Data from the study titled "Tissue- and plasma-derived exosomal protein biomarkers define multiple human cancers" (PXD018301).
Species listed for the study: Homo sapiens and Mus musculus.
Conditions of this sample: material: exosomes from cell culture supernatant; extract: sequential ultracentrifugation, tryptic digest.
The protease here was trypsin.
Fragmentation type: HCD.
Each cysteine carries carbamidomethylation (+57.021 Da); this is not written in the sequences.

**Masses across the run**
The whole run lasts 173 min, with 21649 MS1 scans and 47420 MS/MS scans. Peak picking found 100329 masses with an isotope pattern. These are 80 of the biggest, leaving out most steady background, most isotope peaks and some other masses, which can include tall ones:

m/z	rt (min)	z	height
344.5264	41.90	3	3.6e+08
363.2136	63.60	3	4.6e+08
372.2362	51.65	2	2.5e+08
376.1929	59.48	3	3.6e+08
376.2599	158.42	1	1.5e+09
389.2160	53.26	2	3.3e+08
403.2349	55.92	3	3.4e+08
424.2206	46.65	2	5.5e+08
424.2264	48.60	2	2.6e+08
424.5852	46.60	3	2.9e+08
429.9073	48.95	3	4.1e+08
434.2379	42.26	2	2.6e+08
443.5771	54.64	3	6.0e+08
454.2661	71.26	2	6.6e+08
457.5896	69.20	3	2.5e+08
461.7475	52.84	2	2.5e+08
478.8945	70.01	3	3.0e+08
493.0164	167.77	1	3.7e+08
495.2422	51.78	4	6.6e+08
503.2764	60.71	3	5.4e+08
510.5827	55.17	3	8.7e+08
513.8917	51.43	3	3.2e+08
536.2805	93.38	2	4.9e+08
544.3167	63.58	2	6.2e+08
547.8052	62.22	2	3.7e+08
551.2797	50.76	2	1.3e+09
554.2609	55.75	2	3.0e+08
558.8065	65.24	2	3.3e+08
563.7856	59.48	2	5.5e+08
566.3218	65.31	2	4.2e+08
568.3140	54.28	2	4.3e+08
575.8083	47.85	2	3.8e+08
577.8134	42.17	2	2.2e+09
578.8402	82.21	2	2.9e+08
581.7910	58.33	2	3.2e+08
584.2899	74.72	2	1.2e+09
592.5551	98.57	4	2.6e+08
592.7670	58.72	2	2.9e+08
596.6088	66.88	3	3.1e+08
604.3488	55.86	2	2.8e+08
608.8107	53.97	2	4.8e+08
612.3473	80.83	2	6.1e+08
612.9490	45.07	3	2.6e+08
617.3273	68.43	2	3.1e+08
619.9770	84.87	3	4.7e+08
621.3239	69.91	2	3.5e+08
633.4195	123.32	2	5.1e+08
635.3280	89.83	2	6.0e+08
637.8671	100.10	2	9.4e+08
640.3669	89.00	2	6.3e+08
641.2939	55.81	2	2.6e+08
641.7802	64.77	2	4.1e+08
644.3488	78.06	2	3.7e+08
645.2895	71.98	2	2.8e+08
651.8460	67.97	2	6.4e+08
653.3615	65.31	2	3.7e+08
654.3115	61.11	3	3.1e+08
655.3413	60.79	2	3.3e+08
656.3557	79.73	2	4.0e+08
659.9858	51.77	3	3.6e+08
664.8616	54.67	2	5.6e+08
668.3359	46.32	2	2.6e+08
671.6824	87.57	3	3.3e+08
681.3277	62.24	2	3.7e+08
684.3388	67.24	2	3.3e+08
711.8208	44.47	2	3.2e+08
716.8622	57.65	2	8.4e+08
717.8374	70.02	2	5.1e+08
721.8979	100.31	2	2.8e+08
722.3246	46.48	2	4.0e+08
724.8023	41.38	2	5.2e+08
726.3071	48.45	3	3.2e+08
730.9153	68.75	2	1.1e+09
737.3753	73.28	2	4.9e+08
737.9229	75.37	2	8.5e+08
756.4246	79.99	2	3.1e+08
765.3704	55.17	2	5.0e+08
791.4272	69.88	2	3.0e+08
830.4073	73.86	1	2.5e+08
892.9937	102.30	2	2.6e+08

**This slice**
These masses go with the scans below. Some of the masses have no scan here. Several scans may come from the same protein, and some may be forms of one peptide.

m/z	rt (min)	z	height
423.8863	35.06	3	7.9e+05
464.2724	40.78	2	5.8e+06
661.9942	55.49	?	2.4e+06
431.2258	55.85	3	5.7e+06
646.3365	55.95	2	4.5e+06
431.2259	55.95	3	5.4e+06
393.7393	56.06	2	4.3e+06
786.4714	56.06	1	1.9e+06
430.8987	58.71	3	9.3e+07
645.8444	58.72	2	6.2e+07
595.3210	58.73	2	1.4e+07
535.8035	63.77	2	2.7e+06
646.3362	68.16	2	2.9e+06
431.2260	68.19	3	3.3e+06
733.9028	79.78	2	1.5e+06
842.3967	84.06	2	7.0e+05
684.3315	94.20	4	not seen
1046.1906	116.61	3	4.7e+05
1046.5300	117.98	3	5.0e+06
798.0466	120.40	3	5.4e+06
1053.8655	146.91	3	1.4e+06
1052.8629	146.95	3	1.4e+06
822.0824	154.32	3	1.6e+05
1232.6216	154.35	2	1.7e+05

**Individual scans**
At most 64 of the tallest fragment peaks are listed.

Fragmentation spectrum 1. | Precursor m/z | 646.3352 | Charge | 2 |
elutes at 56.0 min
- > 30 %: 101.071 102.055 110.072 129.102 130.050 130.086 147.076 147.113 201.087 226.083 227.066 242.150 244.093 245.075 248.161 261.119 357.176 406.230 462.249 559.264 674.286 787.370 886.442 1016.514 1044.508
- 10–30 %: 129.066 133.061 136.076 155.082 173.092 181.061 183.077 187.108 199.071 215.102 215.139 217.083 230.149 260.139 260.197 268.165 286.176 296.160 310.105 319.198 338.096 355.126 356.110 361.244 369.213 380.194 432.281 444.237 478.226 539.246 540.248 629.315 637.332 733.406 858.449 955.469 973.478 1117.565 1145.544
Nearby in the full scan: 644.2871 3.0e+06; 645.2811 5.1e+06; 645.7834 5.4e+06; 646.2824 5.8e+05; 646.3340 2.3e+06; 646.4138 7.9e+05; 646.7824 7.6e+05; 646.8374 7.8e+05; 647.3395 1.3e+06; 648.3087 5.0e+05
Peak identities: y1 = 147.11; y2 = 248.16; y3 = 319.20; y4 = 406.23; y7 = 733.41; b3 = 444.24; b4 = 559.26; b5 = 674.29; b6 = 787.37; b7 = 886.44; b8 = 973.48; b9 = 1044.51; b10 = 1145.54; y1-H2O = 129.10; y1-NH3 = 130.09; y2-H2O = 230.15; b8-H2O = 955.47; a2 = 260.14; a7 = 858.45; a9 = 1016.51; a10 = 1117.57; precursor-H2O++ = 637.33
Top hit: TWRN(deam)DLVSATK
How sure: very strong
Other candidates: none found
From: Inter-alpha-trypsin inhibitor heavy chain H2 (Itih2, Q61703, Mus musculus)

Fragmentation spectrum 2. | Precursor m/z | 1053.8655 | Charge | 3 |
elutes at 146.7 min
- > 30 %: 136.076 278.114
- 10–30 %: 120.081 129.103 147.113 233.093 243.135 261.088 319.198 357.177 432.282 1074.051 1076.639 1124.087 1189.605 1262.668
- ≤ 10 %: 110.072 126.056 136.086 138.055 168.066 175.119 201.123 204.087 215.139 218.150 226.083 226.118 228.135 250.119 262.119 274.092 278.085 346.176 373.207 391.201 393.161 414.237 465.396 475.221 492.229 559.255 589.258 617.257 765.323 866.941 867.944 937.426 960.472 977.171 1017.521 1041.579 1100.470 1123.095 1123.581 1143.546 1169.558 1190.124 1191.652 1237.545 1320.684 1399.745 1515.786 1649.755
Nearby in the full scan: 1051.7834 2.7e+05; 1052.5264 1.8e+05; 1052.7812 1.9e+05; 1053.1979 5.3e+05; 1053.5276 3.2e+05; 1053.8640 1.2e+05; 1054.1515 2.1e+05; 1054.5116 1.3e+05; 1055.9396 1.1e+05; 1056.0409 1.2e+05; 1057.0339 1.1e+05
Peak identities: y1 = 147.11; y2 = 218.15; y3 = 319.20; y4 = 432.28; y10 = 1076.64; y11 = 1191.65; y13 = 1399.75; y16++ = 866.94; b2 = 278.11; b3 = 391.20; y1-H2O = 129.10; y2-NH3 = 201.12; b2-NH3 = 261.09; b5-NH3 = 617.26; b10-NH3 = 1237.55; a2 = 250.12; int. LT = 215.14; int. NL = 228.14; int. LE = 243.14; int. NF = 262.12; int. NLE = 357.18; immonium H = 110.07; immonium F = 120.08; immonium Y = 136.08
Top hit: YNLENFM(ox)VINAVAFDHADPSIFTVLTAK with an M+3 precursor
How sure: strong
Other candidates: none found
From: Homogentisate 1,2-dioxygenase (Hgd, O09173, Mus musculus)

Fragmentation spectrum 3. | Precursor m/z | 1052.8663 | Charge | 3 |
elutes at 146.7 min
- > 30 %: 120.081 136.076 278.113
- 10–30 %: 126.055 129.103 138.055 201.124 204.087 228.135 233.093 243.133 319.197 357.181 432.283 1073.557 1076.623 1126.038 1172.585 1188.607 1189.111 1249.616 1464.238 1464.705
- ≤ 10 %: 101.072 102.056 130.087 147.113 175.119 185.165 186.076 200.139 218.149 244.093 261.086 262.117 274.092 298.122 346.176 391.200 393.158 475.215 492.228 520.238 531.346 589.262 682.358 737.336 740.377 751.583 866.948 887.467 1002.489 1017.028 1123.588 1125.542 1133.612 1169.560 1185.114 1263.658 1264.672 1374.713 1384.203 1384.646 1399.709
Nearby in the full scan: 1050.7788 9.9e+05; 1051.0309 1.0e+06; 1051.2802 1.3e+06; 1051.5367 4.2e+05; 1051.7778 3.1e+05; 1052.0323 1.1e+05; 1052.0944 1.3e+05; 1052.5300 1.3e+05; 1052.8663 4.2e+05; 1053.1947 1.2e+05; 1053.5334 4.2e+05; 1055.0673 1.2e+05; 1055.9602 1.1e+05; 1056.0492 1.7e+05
Peak identities: y1 = 147.11; y2 = 218.15; y3 = 319.20; y4 = 432.28; y5 = 531.35; y10 = 1076.62; y16++ = 866.95; y22++ = 1188.61; b2 = 278.11; b3 = 391.20; b4 = 520.24; y1-H2O = 129.10; y1-NH3 = 130.09; y2-H2O = 200.14; y2-NH3 = 201.12; b2-NH3 = 261.09; int. NL = 228.14; int. LE = 243.13; int. EN = 244.09; int. NF = 262.12; immonium E = 102.06; immonium F = 120.08; immonium Y = 136.08; y22++ M+1 = 1189.11
Top hit: YNLENFM(ox)VINAVAFDHADPSIFTVLTAK
How sure: very weak
Other candidates: YNLENFMVINAVAFDH(ox)ADPSIFTVLTAK (very weak)
From: Homogentisate 1,2-dioxygenase (Hgd, O09173, Mus musculus), if the peptide is right

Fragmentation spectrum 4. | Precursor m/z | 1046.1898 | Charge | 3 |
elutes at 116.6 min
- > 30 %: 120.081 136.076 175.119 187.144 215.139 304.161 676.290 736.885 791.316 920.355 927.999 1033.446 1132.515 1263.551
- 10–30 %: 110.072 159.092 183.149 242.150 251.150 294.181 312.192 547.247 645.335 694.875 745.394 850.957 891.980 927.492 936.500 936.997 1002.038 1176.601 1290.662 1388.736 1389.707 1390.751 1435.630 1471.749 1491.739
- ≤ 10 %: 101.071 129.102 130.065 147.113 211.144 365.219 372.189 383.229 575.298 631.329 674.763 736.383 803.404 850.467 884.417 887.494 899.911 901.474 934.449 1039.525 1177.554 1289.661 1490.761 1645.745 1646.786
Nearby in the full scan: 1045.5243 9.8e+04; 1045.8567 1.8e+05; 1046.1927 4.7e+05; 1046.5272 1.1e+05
Peak identities: y1 = 175.12; y2 = 304.16; y5 = 547.25; b2 = 215.14; b9 = 1039.53; b11 = 1289.66; b11++ = 645.34; b12 = 1388.74; b12++ = 694.88; b13++ = 745.39; b15++ = 850.47; b17++ = 936.50; b13-H2O++ = 736.38; b13-NH3++ = 736.89; b16-H2O++ = 891.98; b17-H2O++ = 927.49; b17-NH3++ = 928.00; a2 = 187.14; int. PL-CO = 183.15; int. PL = 211.14; int. LQ = 242.15; int. HI = 251.15; int. TPL-H2O = 294.18; int. TPL = 312.19; int. PLTA = 383.23; immonium Q = 101.07; immonium H = 110.07; b17++ M+1 = 937.00; b11 M+1 = 1290.66
Top hit: TILQMSLDHHIVTPLTAM(ox)VIENDAGDER with an M+1 precursor
How sure: strong
Other candidates: none found
From: Inter-alpha-trypsin inhibitor heavy chain H2 (Itih2, Q61703, Mus musculus)

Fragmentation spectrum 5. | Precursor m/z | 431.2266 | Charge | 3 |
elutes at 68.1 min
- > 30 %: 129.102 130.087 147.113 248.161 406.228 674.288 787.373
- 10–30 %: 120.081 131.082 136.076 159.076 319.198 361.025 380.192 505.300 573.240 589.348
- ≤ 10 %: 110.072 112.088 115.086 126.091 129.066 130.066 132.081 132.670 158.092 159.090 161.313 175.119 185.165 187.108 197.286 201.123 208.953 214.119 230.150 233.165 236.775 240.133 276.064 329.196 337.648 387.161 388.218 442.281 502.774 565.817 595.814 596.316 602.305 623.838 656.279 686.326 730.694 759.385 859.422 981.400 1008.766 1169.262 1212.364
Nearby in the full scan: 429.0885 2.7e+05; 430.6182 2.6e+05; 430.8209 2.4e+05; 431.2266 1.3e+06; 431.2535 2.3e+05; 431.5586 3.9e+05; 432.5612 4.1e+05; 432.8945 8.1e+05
Same neutral mass as scan 1, in a different charge state, but 12 min later. Shared peaks include scan 1's b5, b6, y1, y2, y3 and y4.
Peak identities: y1 = 147.11; y2 = 248.16; y3 = 319.20; y4 = 406.23; y5 = 505.30; y9++ = 502.77; y10++ = 595.81; b5 = 674.29; b5++ = 337.65; b6 = 787.37; y1-H2O = 129.10; y1-NH3 = 130.09; y2-H2O = 230.15; y4-H2O = 388.22; b5-H2O = 656.28; int. SA-CO = 131.08; int. SA = 159.08; int. VS = 187.11; int. RN(deam)D = 387.16; int. WRN(deam)D = 573.24; immonium R-NH3 = 112.09; immonium W = 159.09; y10++ M+1 = 596.32
Top hit: TWRN(deam)DLVSATK
How sure: very strong
Other candidates: none found
From: Inter-alpha-trypsin inhibitor heavy chain H2 (Itih2, Q61703, Mus musculus)

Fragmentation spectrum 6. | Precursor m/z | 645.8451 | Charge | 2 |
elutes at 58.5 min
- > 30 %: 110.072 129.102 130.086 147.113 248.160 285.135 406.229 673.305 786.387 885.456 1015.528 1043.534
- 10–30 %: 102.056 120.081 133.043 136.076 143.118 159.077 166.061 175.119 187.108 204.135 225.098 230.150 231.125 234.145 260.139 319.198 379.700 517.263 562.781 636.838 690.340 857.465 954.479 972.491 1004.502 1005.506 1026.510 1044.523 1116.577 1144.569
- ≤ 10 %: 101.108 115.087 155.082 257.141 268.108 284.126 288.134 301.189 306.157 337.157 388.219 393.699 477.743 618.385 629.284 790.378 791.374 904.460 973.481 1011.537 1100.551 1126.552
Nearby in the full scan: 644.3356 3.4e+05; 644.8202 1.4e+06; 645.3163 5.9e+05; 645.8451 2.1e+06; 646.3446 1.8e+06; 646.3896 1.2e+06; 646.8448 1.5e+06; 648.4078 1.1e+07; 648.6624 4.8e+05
Compared with scan 1, the neutral mass is about 0.98 Da lighter. Shared peaks include that scan's y1, y2, y3 and y4. Shifted by that mass: that scan's b5 to 673.31, b6 to 786.39, b7 to 885.46, b8 to 972.49, b9 to 1043.53.
Peak identities: y1 = 147.11; y2 = 248.16; y3 = 319.20; y4 = 406.23; y6 = 618.39; b2 = 288.13; b5 = 673.31; b5++ = 337.16; b6 = 786.39; b6++ = 393.70; b7 = 885.46; b8 = 972.49; b9 = 1043.53; b10 = 1144.57; y1-H2O = 129.10; y1-NH3 = 130.09; y2-H2O = 230.15; y3-H2O = 301.19; y4-H2O = 388.22; b8-H2O = 954.48; b8-H2O++ = 477.74; a2 = 260.14; a7 = 857.47; a9 = 1015.53; a10 = 1116.58; precursor-H2O++ = 636.84; int. SA = 159.08; int. VS = 187.11; immonium K = 101.11
Top hit: TWRNDLVSATK
How sure: very strong
Other candidates: none found
From: Inter-alpha-trypsin inhibitor heavy chain H2 (Itih2, Q61703, Mus musculus)

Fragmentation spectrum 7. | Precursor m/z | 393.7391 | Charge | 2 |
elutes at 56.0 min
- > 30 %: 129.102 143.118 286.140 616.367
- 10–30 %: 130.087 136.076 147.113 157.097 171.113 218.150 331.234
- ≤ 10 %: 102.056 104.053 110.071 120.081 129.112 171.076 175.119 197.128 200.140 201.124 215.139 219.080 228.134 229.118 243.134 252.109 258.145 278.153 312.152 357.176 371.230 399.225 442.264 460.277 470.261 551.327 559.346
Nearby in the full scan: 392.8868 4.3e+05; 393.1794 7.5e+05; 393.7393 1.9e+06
Peak identities: y1 = 147.11; y2 = 218.15; y3 = 331.23; y4 = 460.28; y5 = 559.35; y6 = 616.37; b2 = 171.11; b3 = 228.13; y1-H2O = 129.10; y1-NH3 = 130.09; y2-NH3 = 201.12; y4-H2O = 442.26; a2 = 143.12; a3 = 200.14; int. GV = 157.10; int. EI-CO = 215.14; int. VE = 229.12; int. EI = 243.13; int. GVE = 286.14; int. LGVE = 399.23; immonium E = 102.06
Top hit: GLGVEIAK
How sure: strong
Other candidates: none found
From: Ubiquitin-like modifier-activating enzyme 1 (UBA1, P22314) (or a close relative)

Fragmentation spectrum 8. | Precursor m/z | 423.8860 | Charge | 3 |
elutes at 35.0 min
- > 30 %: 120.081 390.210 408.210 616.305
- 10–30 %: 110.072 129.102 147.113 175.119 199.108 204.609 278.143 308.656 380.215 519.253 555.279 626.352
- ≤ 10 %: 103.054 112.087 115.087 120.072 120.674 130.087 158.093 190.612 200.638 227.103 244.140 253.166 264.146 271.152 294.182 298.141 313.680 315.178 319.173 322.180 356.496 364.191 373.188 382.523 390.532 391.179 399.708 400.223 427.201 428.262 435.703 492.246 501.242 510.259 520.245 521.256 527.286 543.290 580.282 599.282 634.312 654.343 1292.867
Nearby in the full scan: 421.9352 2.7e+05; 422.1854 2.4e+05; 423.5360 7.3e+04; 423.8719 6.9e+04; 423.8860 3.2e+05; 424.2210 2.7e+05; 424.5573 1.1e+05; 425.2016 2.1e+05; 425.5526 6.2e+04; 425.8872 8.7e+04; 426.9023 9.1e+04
Peak identities: y1 = 175.12; y3 = 319.17; y4 = 390.21; y5 = 519.25; y6 = 616.31; y6++ = 308.66; b2 = 271.15; b3 = 408.21; b3++ = 204.61; b4 = 555.28; b4++ = 278.14; b5 = 654.34; y1-NH3 = 158.09; y2-H2O = 244.14; y4-NH3 = 373.19; y5-H2O = 501.24; y6-NH3 = 599.28; a3 = 380.22; a4 = 527.29; a5 = 626.35; int. PE-CO = 199.11; int. PE = 227.10; int. PEA = 298.14; immonium H = 110.07; immonium R-NH3 = 112.09; immonium F = 120.08
Top hit: RNHFVPEAGSR
How sure: very strong
Other candidates: none found
From: Collagen alpha-3(VI) chain (Col6a3, E9PWQ3, Mus musculus)

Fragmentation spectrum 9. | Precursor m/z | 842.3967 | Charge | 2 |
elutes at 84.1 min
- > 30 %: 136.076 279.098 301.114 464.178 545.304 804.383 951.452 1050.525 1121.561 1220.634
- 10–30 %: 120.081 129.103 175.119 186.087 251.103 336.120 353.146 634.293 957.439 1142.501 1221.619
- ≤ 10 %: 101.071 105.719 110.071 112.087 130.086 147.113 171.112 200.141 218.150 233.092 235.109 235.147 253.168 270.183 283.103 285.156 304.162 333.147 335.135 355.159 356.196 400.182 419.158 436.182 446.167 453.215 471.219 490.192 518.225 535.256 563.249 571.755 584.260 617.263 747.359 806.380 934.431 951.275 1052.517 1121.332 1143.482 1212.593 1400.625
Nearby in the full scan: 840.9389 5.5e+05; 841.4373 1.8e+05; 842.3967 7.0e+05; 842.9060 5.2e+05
Peak identities: y1 = 147.11; y6 = 747.36; y7 = 804.38; y8 = 951.45; y9 = 1050.53; y10 = 1121.56; y11 = 1220.63; b2 = 279.10; b3 = 336.12; b4 = 464.18; b5 = 563.25; b6 = 634.29; y1-H2O = 129.10; y1-NH3 = 130.09; y8-NH3 = 934.43; b4-H2O = 446.17; b6-NH3 = 617.26; a2 = 251.10; a5 = 535.26; int. GQ = 186.09; int. VAV = 270.18; int. GQVA = 356.20; immonium Q = 101.07; immonium F = 120.08; immonium Y = 136.08
Top hit: YDGQVAVFGS(fo)DLQEK
How sure: weak
Other candidates: none found
From: Ubiquitin-like modifier-activating enzyme 1 (UBA1, P22314) (or a close relative), if the peptide is right

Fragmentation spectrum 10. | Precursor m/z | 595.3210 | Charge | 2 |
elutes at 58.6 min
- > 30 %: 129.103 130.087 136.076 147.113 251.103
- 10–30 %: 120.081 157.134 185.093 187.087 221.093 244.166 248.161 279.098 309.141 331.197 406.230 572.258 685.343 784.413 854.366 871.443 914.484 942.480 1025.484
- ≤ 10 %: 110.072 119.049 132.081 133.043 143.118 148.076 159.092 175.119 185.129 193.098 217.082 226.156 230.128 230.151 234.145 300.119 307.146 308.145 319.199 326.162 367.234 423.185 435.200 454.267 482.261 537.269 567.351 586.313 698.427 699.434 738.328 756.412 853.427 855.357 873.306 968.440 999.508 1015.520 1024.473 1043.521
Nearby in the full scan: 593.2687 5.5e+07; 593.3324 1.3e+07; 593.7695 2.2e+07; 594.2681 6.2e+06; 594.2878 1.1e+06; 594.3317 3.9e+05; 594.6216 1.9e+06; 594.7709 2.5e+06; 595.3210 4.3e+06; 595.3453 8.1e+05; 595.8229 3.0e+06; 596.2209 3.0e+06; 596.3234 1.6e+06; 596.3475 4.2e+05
Relative to scan 6, this peptide measures about 101.05 Da lighter. The two peak together, so the shorter may have broken off the longer in the ion source. Shared peaks include that scan's y1, y2, y3 and y4. Shifted by that mass: scan 6's b5 to 572.26 (b4 here), b6 to 685.34 (b5 here), b7 to 784.41 (b6 here), b8 to 871.44 (b7 here), b9 to 942.48 (b8 here).
Peak identities: y1 = 147.11; y2 = 248.16; y3 = 319.20; y4 = 406.23; b4 = 572.26; b5 = 685.34; b6 = 784.41; b7 = 871.44; b8 = 942.48; b9 = 1043.52; y1-H2O = 129.10; y1-NH3 = 130.09; y2-H2O = 230.15; b2-NH3 = 326.16; b7-H2O = 853.43; a6 = 756.41; a8 = 914.48; precursor-H2O++ = 586.31; immonium W = 159.09
Top hit: WRNDLVSATK
How sure: very strong
Other candidates: none found
From: Inter-alpha-trypsin inhibitor heavy chain H2 (Itih2, Q61703, Mus musculus)

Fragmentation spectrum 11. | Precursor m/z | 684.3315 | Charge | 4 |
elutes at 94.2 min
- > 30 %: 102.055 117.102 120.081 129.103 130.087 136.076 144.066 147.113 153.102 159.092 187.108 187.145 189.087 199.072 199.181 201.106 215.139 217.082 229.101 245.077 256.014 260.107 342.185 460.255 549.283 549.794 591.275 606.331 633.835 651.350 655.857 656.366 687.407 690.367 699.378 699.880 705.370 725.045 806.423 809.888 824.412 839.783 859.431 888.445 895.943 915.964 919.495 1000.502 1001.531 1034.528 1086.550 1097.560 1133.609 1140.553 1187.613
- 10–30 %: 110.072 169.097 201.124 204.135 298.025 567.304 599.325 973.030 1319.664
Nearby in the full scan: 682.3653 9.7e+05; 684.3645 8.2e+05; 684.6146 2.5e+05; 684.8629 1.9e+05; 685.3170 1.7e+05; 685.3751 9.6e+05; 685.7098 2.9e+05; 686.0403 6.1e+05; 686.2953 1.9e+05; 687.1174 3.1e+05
Peak identities: y1 = 147.11; y2 = 204.14; y6 = 687.41; y14++ = 809.89; y15++ = 859.43; y16++ = 915.96; b2 = 217.08; y1-H2O = 129.10; y1-NH3 = 130.09; y2-NH3 = 187.11; b2-H2O = 199.07; a2 = 189.09; immonium E = 102.06
Top hit: DTDDVPM(ox)ILVGNKCDLEDERVVGK with an M+1 precursor
How sure: strong
Other candidates: none found
From: Ras-related protein Rap-1b (RAP1B, P61224) (or a close relative)

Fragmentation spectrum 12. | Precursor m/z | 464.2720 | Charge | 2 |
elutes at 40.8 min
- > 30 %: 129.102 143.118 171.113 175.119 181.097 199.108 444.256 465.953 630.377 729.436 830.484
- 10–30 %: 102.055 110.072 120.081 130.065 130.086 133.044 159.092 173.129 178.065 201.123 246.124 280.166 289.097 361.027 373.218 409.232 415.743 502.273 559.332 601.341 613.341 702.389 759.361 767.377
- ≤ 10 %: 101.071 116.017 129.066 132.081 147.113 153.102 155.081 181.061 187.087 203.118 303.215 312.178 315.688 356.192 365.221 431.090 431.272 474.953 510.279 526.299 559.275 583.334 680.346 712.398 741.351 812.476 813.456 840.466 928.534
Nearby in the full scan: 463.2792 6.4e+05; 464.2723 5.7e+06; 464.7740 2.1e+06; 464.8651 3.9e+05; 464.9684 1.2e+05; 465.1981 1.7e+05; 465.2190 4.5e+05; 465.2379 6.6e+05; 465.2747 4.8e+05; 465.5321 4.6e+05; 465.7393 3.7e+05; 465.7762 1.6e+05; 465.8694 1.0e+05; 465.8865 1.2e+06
Peak identities: y1 = 147.11; y2 = 303.22; y3 = 431.27; y4 = 559.33; y4++ = 280.17; y5++ = 315.69; y6 = 729.44; y6++ = 365.22; y7 = 830.48; y7++ = 415.74; b2 = 199.11; y1-H2O = 129.10; y1-NH3 = 130.09; y5-NH3 = 613.34; y7-H2O = 812.48; y7-NH3 = 813.46; b2-H2O = 181.10; a2 = 171.11; int. TV-CO = 173.13; int. TV = 201.12; immonium Q = 101.07
Top hit: PTVAQQRK
How sure: very strong
Other candidates: none found
From: Inter-alpha-trypsin inhibitor heavy chain H2 (Itih2, Q61703, Mus musculus)

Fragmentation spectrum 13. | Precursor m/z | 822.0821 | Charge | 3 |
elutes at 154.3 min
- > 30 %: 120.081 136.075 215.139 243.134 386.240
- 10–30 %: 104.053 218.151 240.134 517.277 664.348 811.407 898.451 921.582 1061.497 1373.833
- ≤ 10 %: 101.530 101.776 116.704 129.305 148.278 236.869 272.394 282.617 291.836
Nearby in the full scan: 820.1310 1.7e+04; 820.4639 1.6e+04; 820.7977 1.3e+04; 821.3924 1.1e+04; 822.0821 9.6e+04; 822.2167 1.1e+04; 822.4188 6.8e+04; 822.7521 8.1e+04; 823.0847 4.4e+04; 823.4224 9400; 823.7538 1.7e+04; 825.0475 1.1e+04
Peak identities: y2 = 218.15; y4 = 386.24; y5 = 517.28; y6 = 664.35; y7 = 811.41; y8 = 898.45; y9 = 1061.50; b2 = 243.13; a2 = 215.14; int. PAA = 240.13; immonium M = 104.05; immonium F = 120.08; immonium Y = 136.08
Top hit: LEITMLSQGVSMLYSFFMPAAK
How sure: strong
Other candidates: none found
From: Ubiquitin-like modifier-activating enzyme 1 (UBA1, P22314)

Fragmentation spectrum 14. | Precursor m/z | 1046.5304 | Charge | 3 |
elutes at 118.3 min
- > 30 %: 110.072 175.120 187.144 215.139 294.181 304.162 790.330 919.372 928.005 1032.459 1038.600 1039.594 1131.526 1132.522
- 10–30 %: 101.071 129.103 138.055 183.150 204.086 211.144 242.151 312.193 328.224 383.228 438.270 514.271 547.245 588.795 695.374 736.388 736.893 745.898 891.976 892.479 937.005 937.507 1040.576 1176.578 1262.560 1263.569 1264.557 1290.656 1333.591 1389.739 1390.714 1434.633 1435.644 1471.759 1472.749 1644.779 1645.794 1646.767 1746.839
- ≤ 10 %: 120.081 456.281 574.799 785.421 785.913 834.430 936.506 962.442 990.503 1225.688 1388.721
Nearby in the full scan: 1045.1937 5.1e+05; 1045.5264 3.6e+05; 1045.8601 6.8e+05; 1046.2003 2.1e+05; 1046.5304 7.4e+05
Peak identities: y1 = 175.12; y2 = 304.16; y5 = 547.25; y11 = 1264.56; y15 = 1646.77; b2 = 215.14; b3 = 328.22; b4 = 456.28; b10 = 1176.58; b10++ = 588.80; b12 = 1388.72; b17++ = 936.51; b4-H2O = 438.27; b13-H2O = 1471.76; b13-NH3 = 1472.75; b13-H2O++ = 736.39; b16-H2O++ = 891.98; b16-NH3++ = 892.48; a2 = 187.14; int. PL-CO = 183.15; int. PL = 211.14; int. LQ = 242.15; int. TPL-H2O = 294.18; int. TPL = 312.19; int. PLTA = 383.23; immonium Q = 101.07; immonium H = 110.07; b13-H2O++ M+1 = 736.89; b17++ M+1 = 937.01; b17++ M+2 = 937.51
Top hit: TILQMSLDHHIVTPLTAM(ox)VIENDAGDER with an M+2 precursor
How sure: strong
Other candidates: none found
From: Inter-alpha-trypsin inhibitor heavy chain H2 (Itih2, Q61703, Mus musculus)

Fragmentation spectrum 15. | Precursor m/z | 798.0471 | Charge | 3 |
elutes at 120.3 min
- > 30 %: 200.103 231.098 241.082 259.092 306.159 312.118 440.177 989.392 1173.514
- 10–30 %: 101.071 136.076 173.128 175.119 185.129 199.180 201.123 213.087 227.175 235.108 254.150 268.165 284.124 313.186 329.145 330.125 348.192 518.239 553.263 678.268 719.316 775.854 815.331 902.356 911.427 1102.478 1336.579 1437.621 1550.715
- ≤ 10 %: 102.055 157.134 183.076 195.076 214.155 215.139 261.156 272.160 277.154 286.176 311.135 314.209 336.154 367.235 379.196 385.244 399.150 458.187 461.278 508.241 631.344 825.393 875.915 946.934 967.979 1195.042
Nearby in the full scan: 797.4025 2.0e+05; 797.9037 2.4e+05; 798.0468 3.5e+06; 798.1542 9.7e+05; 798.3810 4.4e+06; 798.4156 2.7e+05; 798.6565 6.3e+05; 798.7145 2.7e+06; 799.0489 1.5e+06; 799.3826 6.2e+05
Peak identities: y1 = 175.12; y12 = 1437.62; y12++ = 719.32; y13 = 1550.72; y13++ = 775.85; y14++ = 825.39; y15++ = 875.92; y16++ = 911.43; y17++ = 967.98; b2 = 259.09; b3 = 330.13; b4 = 458.19; b2-H2O = 241.08; b3-H2O = 312.12; b4-H2O = 440.18; b5-H2O = 553.26; a1 = 102.06; a2 = 231.10; int. ATV-H2O = 254.15; int. LAT-H2O = 268.17; int. ATV = 272.16; int. LAT = 286.18; int. EAQ-H2O = 311.14; int. AQL = 313.19; int. TVL = 314.21; int. EAQ = 329.15; int. LAY = 348.19; int. LATV = 385.24; immonium Q = 101.07; immonium Y = 136.08
Top hit: EEAQLATVLAYALSSHCPEM(ox)R
How sure: moderate
Other candidates: EEAQLATVLAYALSSH(ox)CPEMR (very weak)
From: Beta-1,4-glucuronyltransferase 1 (B4gat1, Q8BWP8, Mus musculus)

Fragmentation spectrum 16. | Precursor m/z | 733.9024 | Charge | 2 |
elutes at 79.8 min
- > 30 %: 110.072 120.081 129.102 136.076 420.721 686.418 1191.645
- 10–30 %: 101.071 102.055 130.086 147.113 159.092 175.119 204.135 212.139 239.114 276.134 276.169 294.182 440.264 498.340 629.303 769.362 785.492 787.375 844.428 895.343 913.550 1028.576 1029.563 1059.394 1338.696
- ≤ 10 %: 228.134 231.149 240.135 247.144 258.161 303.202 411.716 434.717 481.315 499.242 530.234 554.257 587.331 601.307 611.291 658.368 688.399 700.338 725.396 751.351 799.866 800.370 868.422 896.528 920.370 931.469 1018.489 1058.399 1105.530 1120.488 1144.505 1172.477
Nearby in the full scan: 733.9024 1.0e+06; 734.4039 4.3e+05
Peak identities: y1 = 175.12; y4 = 498.34; y6 = 686.42; y7 = 785.49; y8 = 913.55; y9 = 1028.58; y10 = 1191.65; y11 = 1338.70; b2 = 276.17; b4 = 554.26; b7 = 868.42; b7++ = 434.72; y4-NH3 = 481.32; y8-NH3 = 896.53; b2-H2O = 258.16; precursor-NH3++ = 725.40; immonium Q = 101.07; immonium F = 120.08; immonium Y = 136.08
Top hit: KFYN(deam)QVSTPLLR
How sure: very strong
Other candidates: none found
From: Inter-alpha-trypsin inhibitor heavy chain H2 (Itih2, Q61703, Mus musculus)

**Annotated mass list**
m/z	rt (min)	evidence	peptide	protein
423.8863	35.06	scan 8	RNHFVPEAGSR	Col6a3
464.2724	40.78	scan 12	PTVAQQRK	Itih2
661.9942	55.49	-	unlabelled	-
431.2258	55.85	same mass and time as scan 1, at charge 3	TWRN(deam)DLVSATK	Itih2
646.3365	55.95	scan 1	TWRN(deam)DLVSATK	Itih2
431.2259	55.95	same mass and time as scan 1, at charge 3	TWRN(deam)DLVSATK	Itih2
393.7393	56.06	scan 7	GLGVEIAK	UBA1 (or a close relative)
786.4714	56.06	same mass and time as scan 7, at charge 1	GLGVEIAK	UBA1 (or a close relative)
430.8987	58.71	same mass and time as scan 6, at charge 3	TWRNDLVSATK	Itih2
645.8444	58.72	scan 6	TWRNDLVSATK	Itih2
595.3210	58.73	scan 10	WRNDLVSATK	Itih2
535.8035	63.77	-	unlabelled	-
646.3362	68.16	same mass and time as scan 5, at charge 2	TWRN(deam)DLVSATK	Itih2
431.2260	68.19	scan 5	TWRN(deam)DLVSATK	Itih2
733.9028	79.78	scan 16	KFYN(deam)QVSTPLLR	Itih2
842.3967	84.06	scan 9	YDGQVAVFGS(fo)DLQEK (only a guess)	UBA1 (or a close relative), if the peptide is right
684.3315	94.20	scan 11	DTDDVPM(ox)ILVGNKCDLEDERVVGK with an M+1 precursor	RAP1B (or a close relative)
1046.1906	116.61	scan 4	TILQMSLDHHIVTPLTAM(ox)VIENDAGDER with an M+1 precursor	Itih2
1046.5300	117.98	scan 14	TILQMSLDHHIVTPLTAM(ox)VIENDAGDER with an M+2 precursor	Itih2
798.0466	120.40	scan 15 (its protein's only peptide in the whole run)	EEAQLATVLAYALSSHCPEM(ox)R (site uncertain)	B4gat1 (rests on one peptide)
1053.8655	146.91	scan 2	YNLENFM(ox)VINAVAFDHADPSIFTVLTAK with an M+3 precursor	Hgd
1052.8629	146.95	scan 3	YNLENFM(ox)VINAVAFDHADPSIFTVLTAK (only a guess)	Hgd, if the peptide is right
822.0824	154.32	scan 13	LEITMLSQGVSMLYSFFMPAAK	UBA1
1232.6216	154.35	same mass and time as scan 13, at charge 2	LEITMLSQGVSMLYSFFMPAAK	UBA1

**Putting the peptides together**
- Scans 1, 4, 5, 6, 10, 12, 14 and 16: 5 peptides of Inter-alpha-trypsin inhibitor heavy chain H2 (Itih2, Q61703, Mus musculus). These scans cover residues 253-260, 357-367, 488-499 and 611-638 of its 946 residues.
- Scans 7 and 13: 2 peptides of Ubiquitin-like modifier-activating enzyme 1 (UBA1, P22314). These scans cover residues 82-89 and 985-1006 of its 1058 residues. 1 of the peptides could also come from a close relative. Scan 9 may belong here too.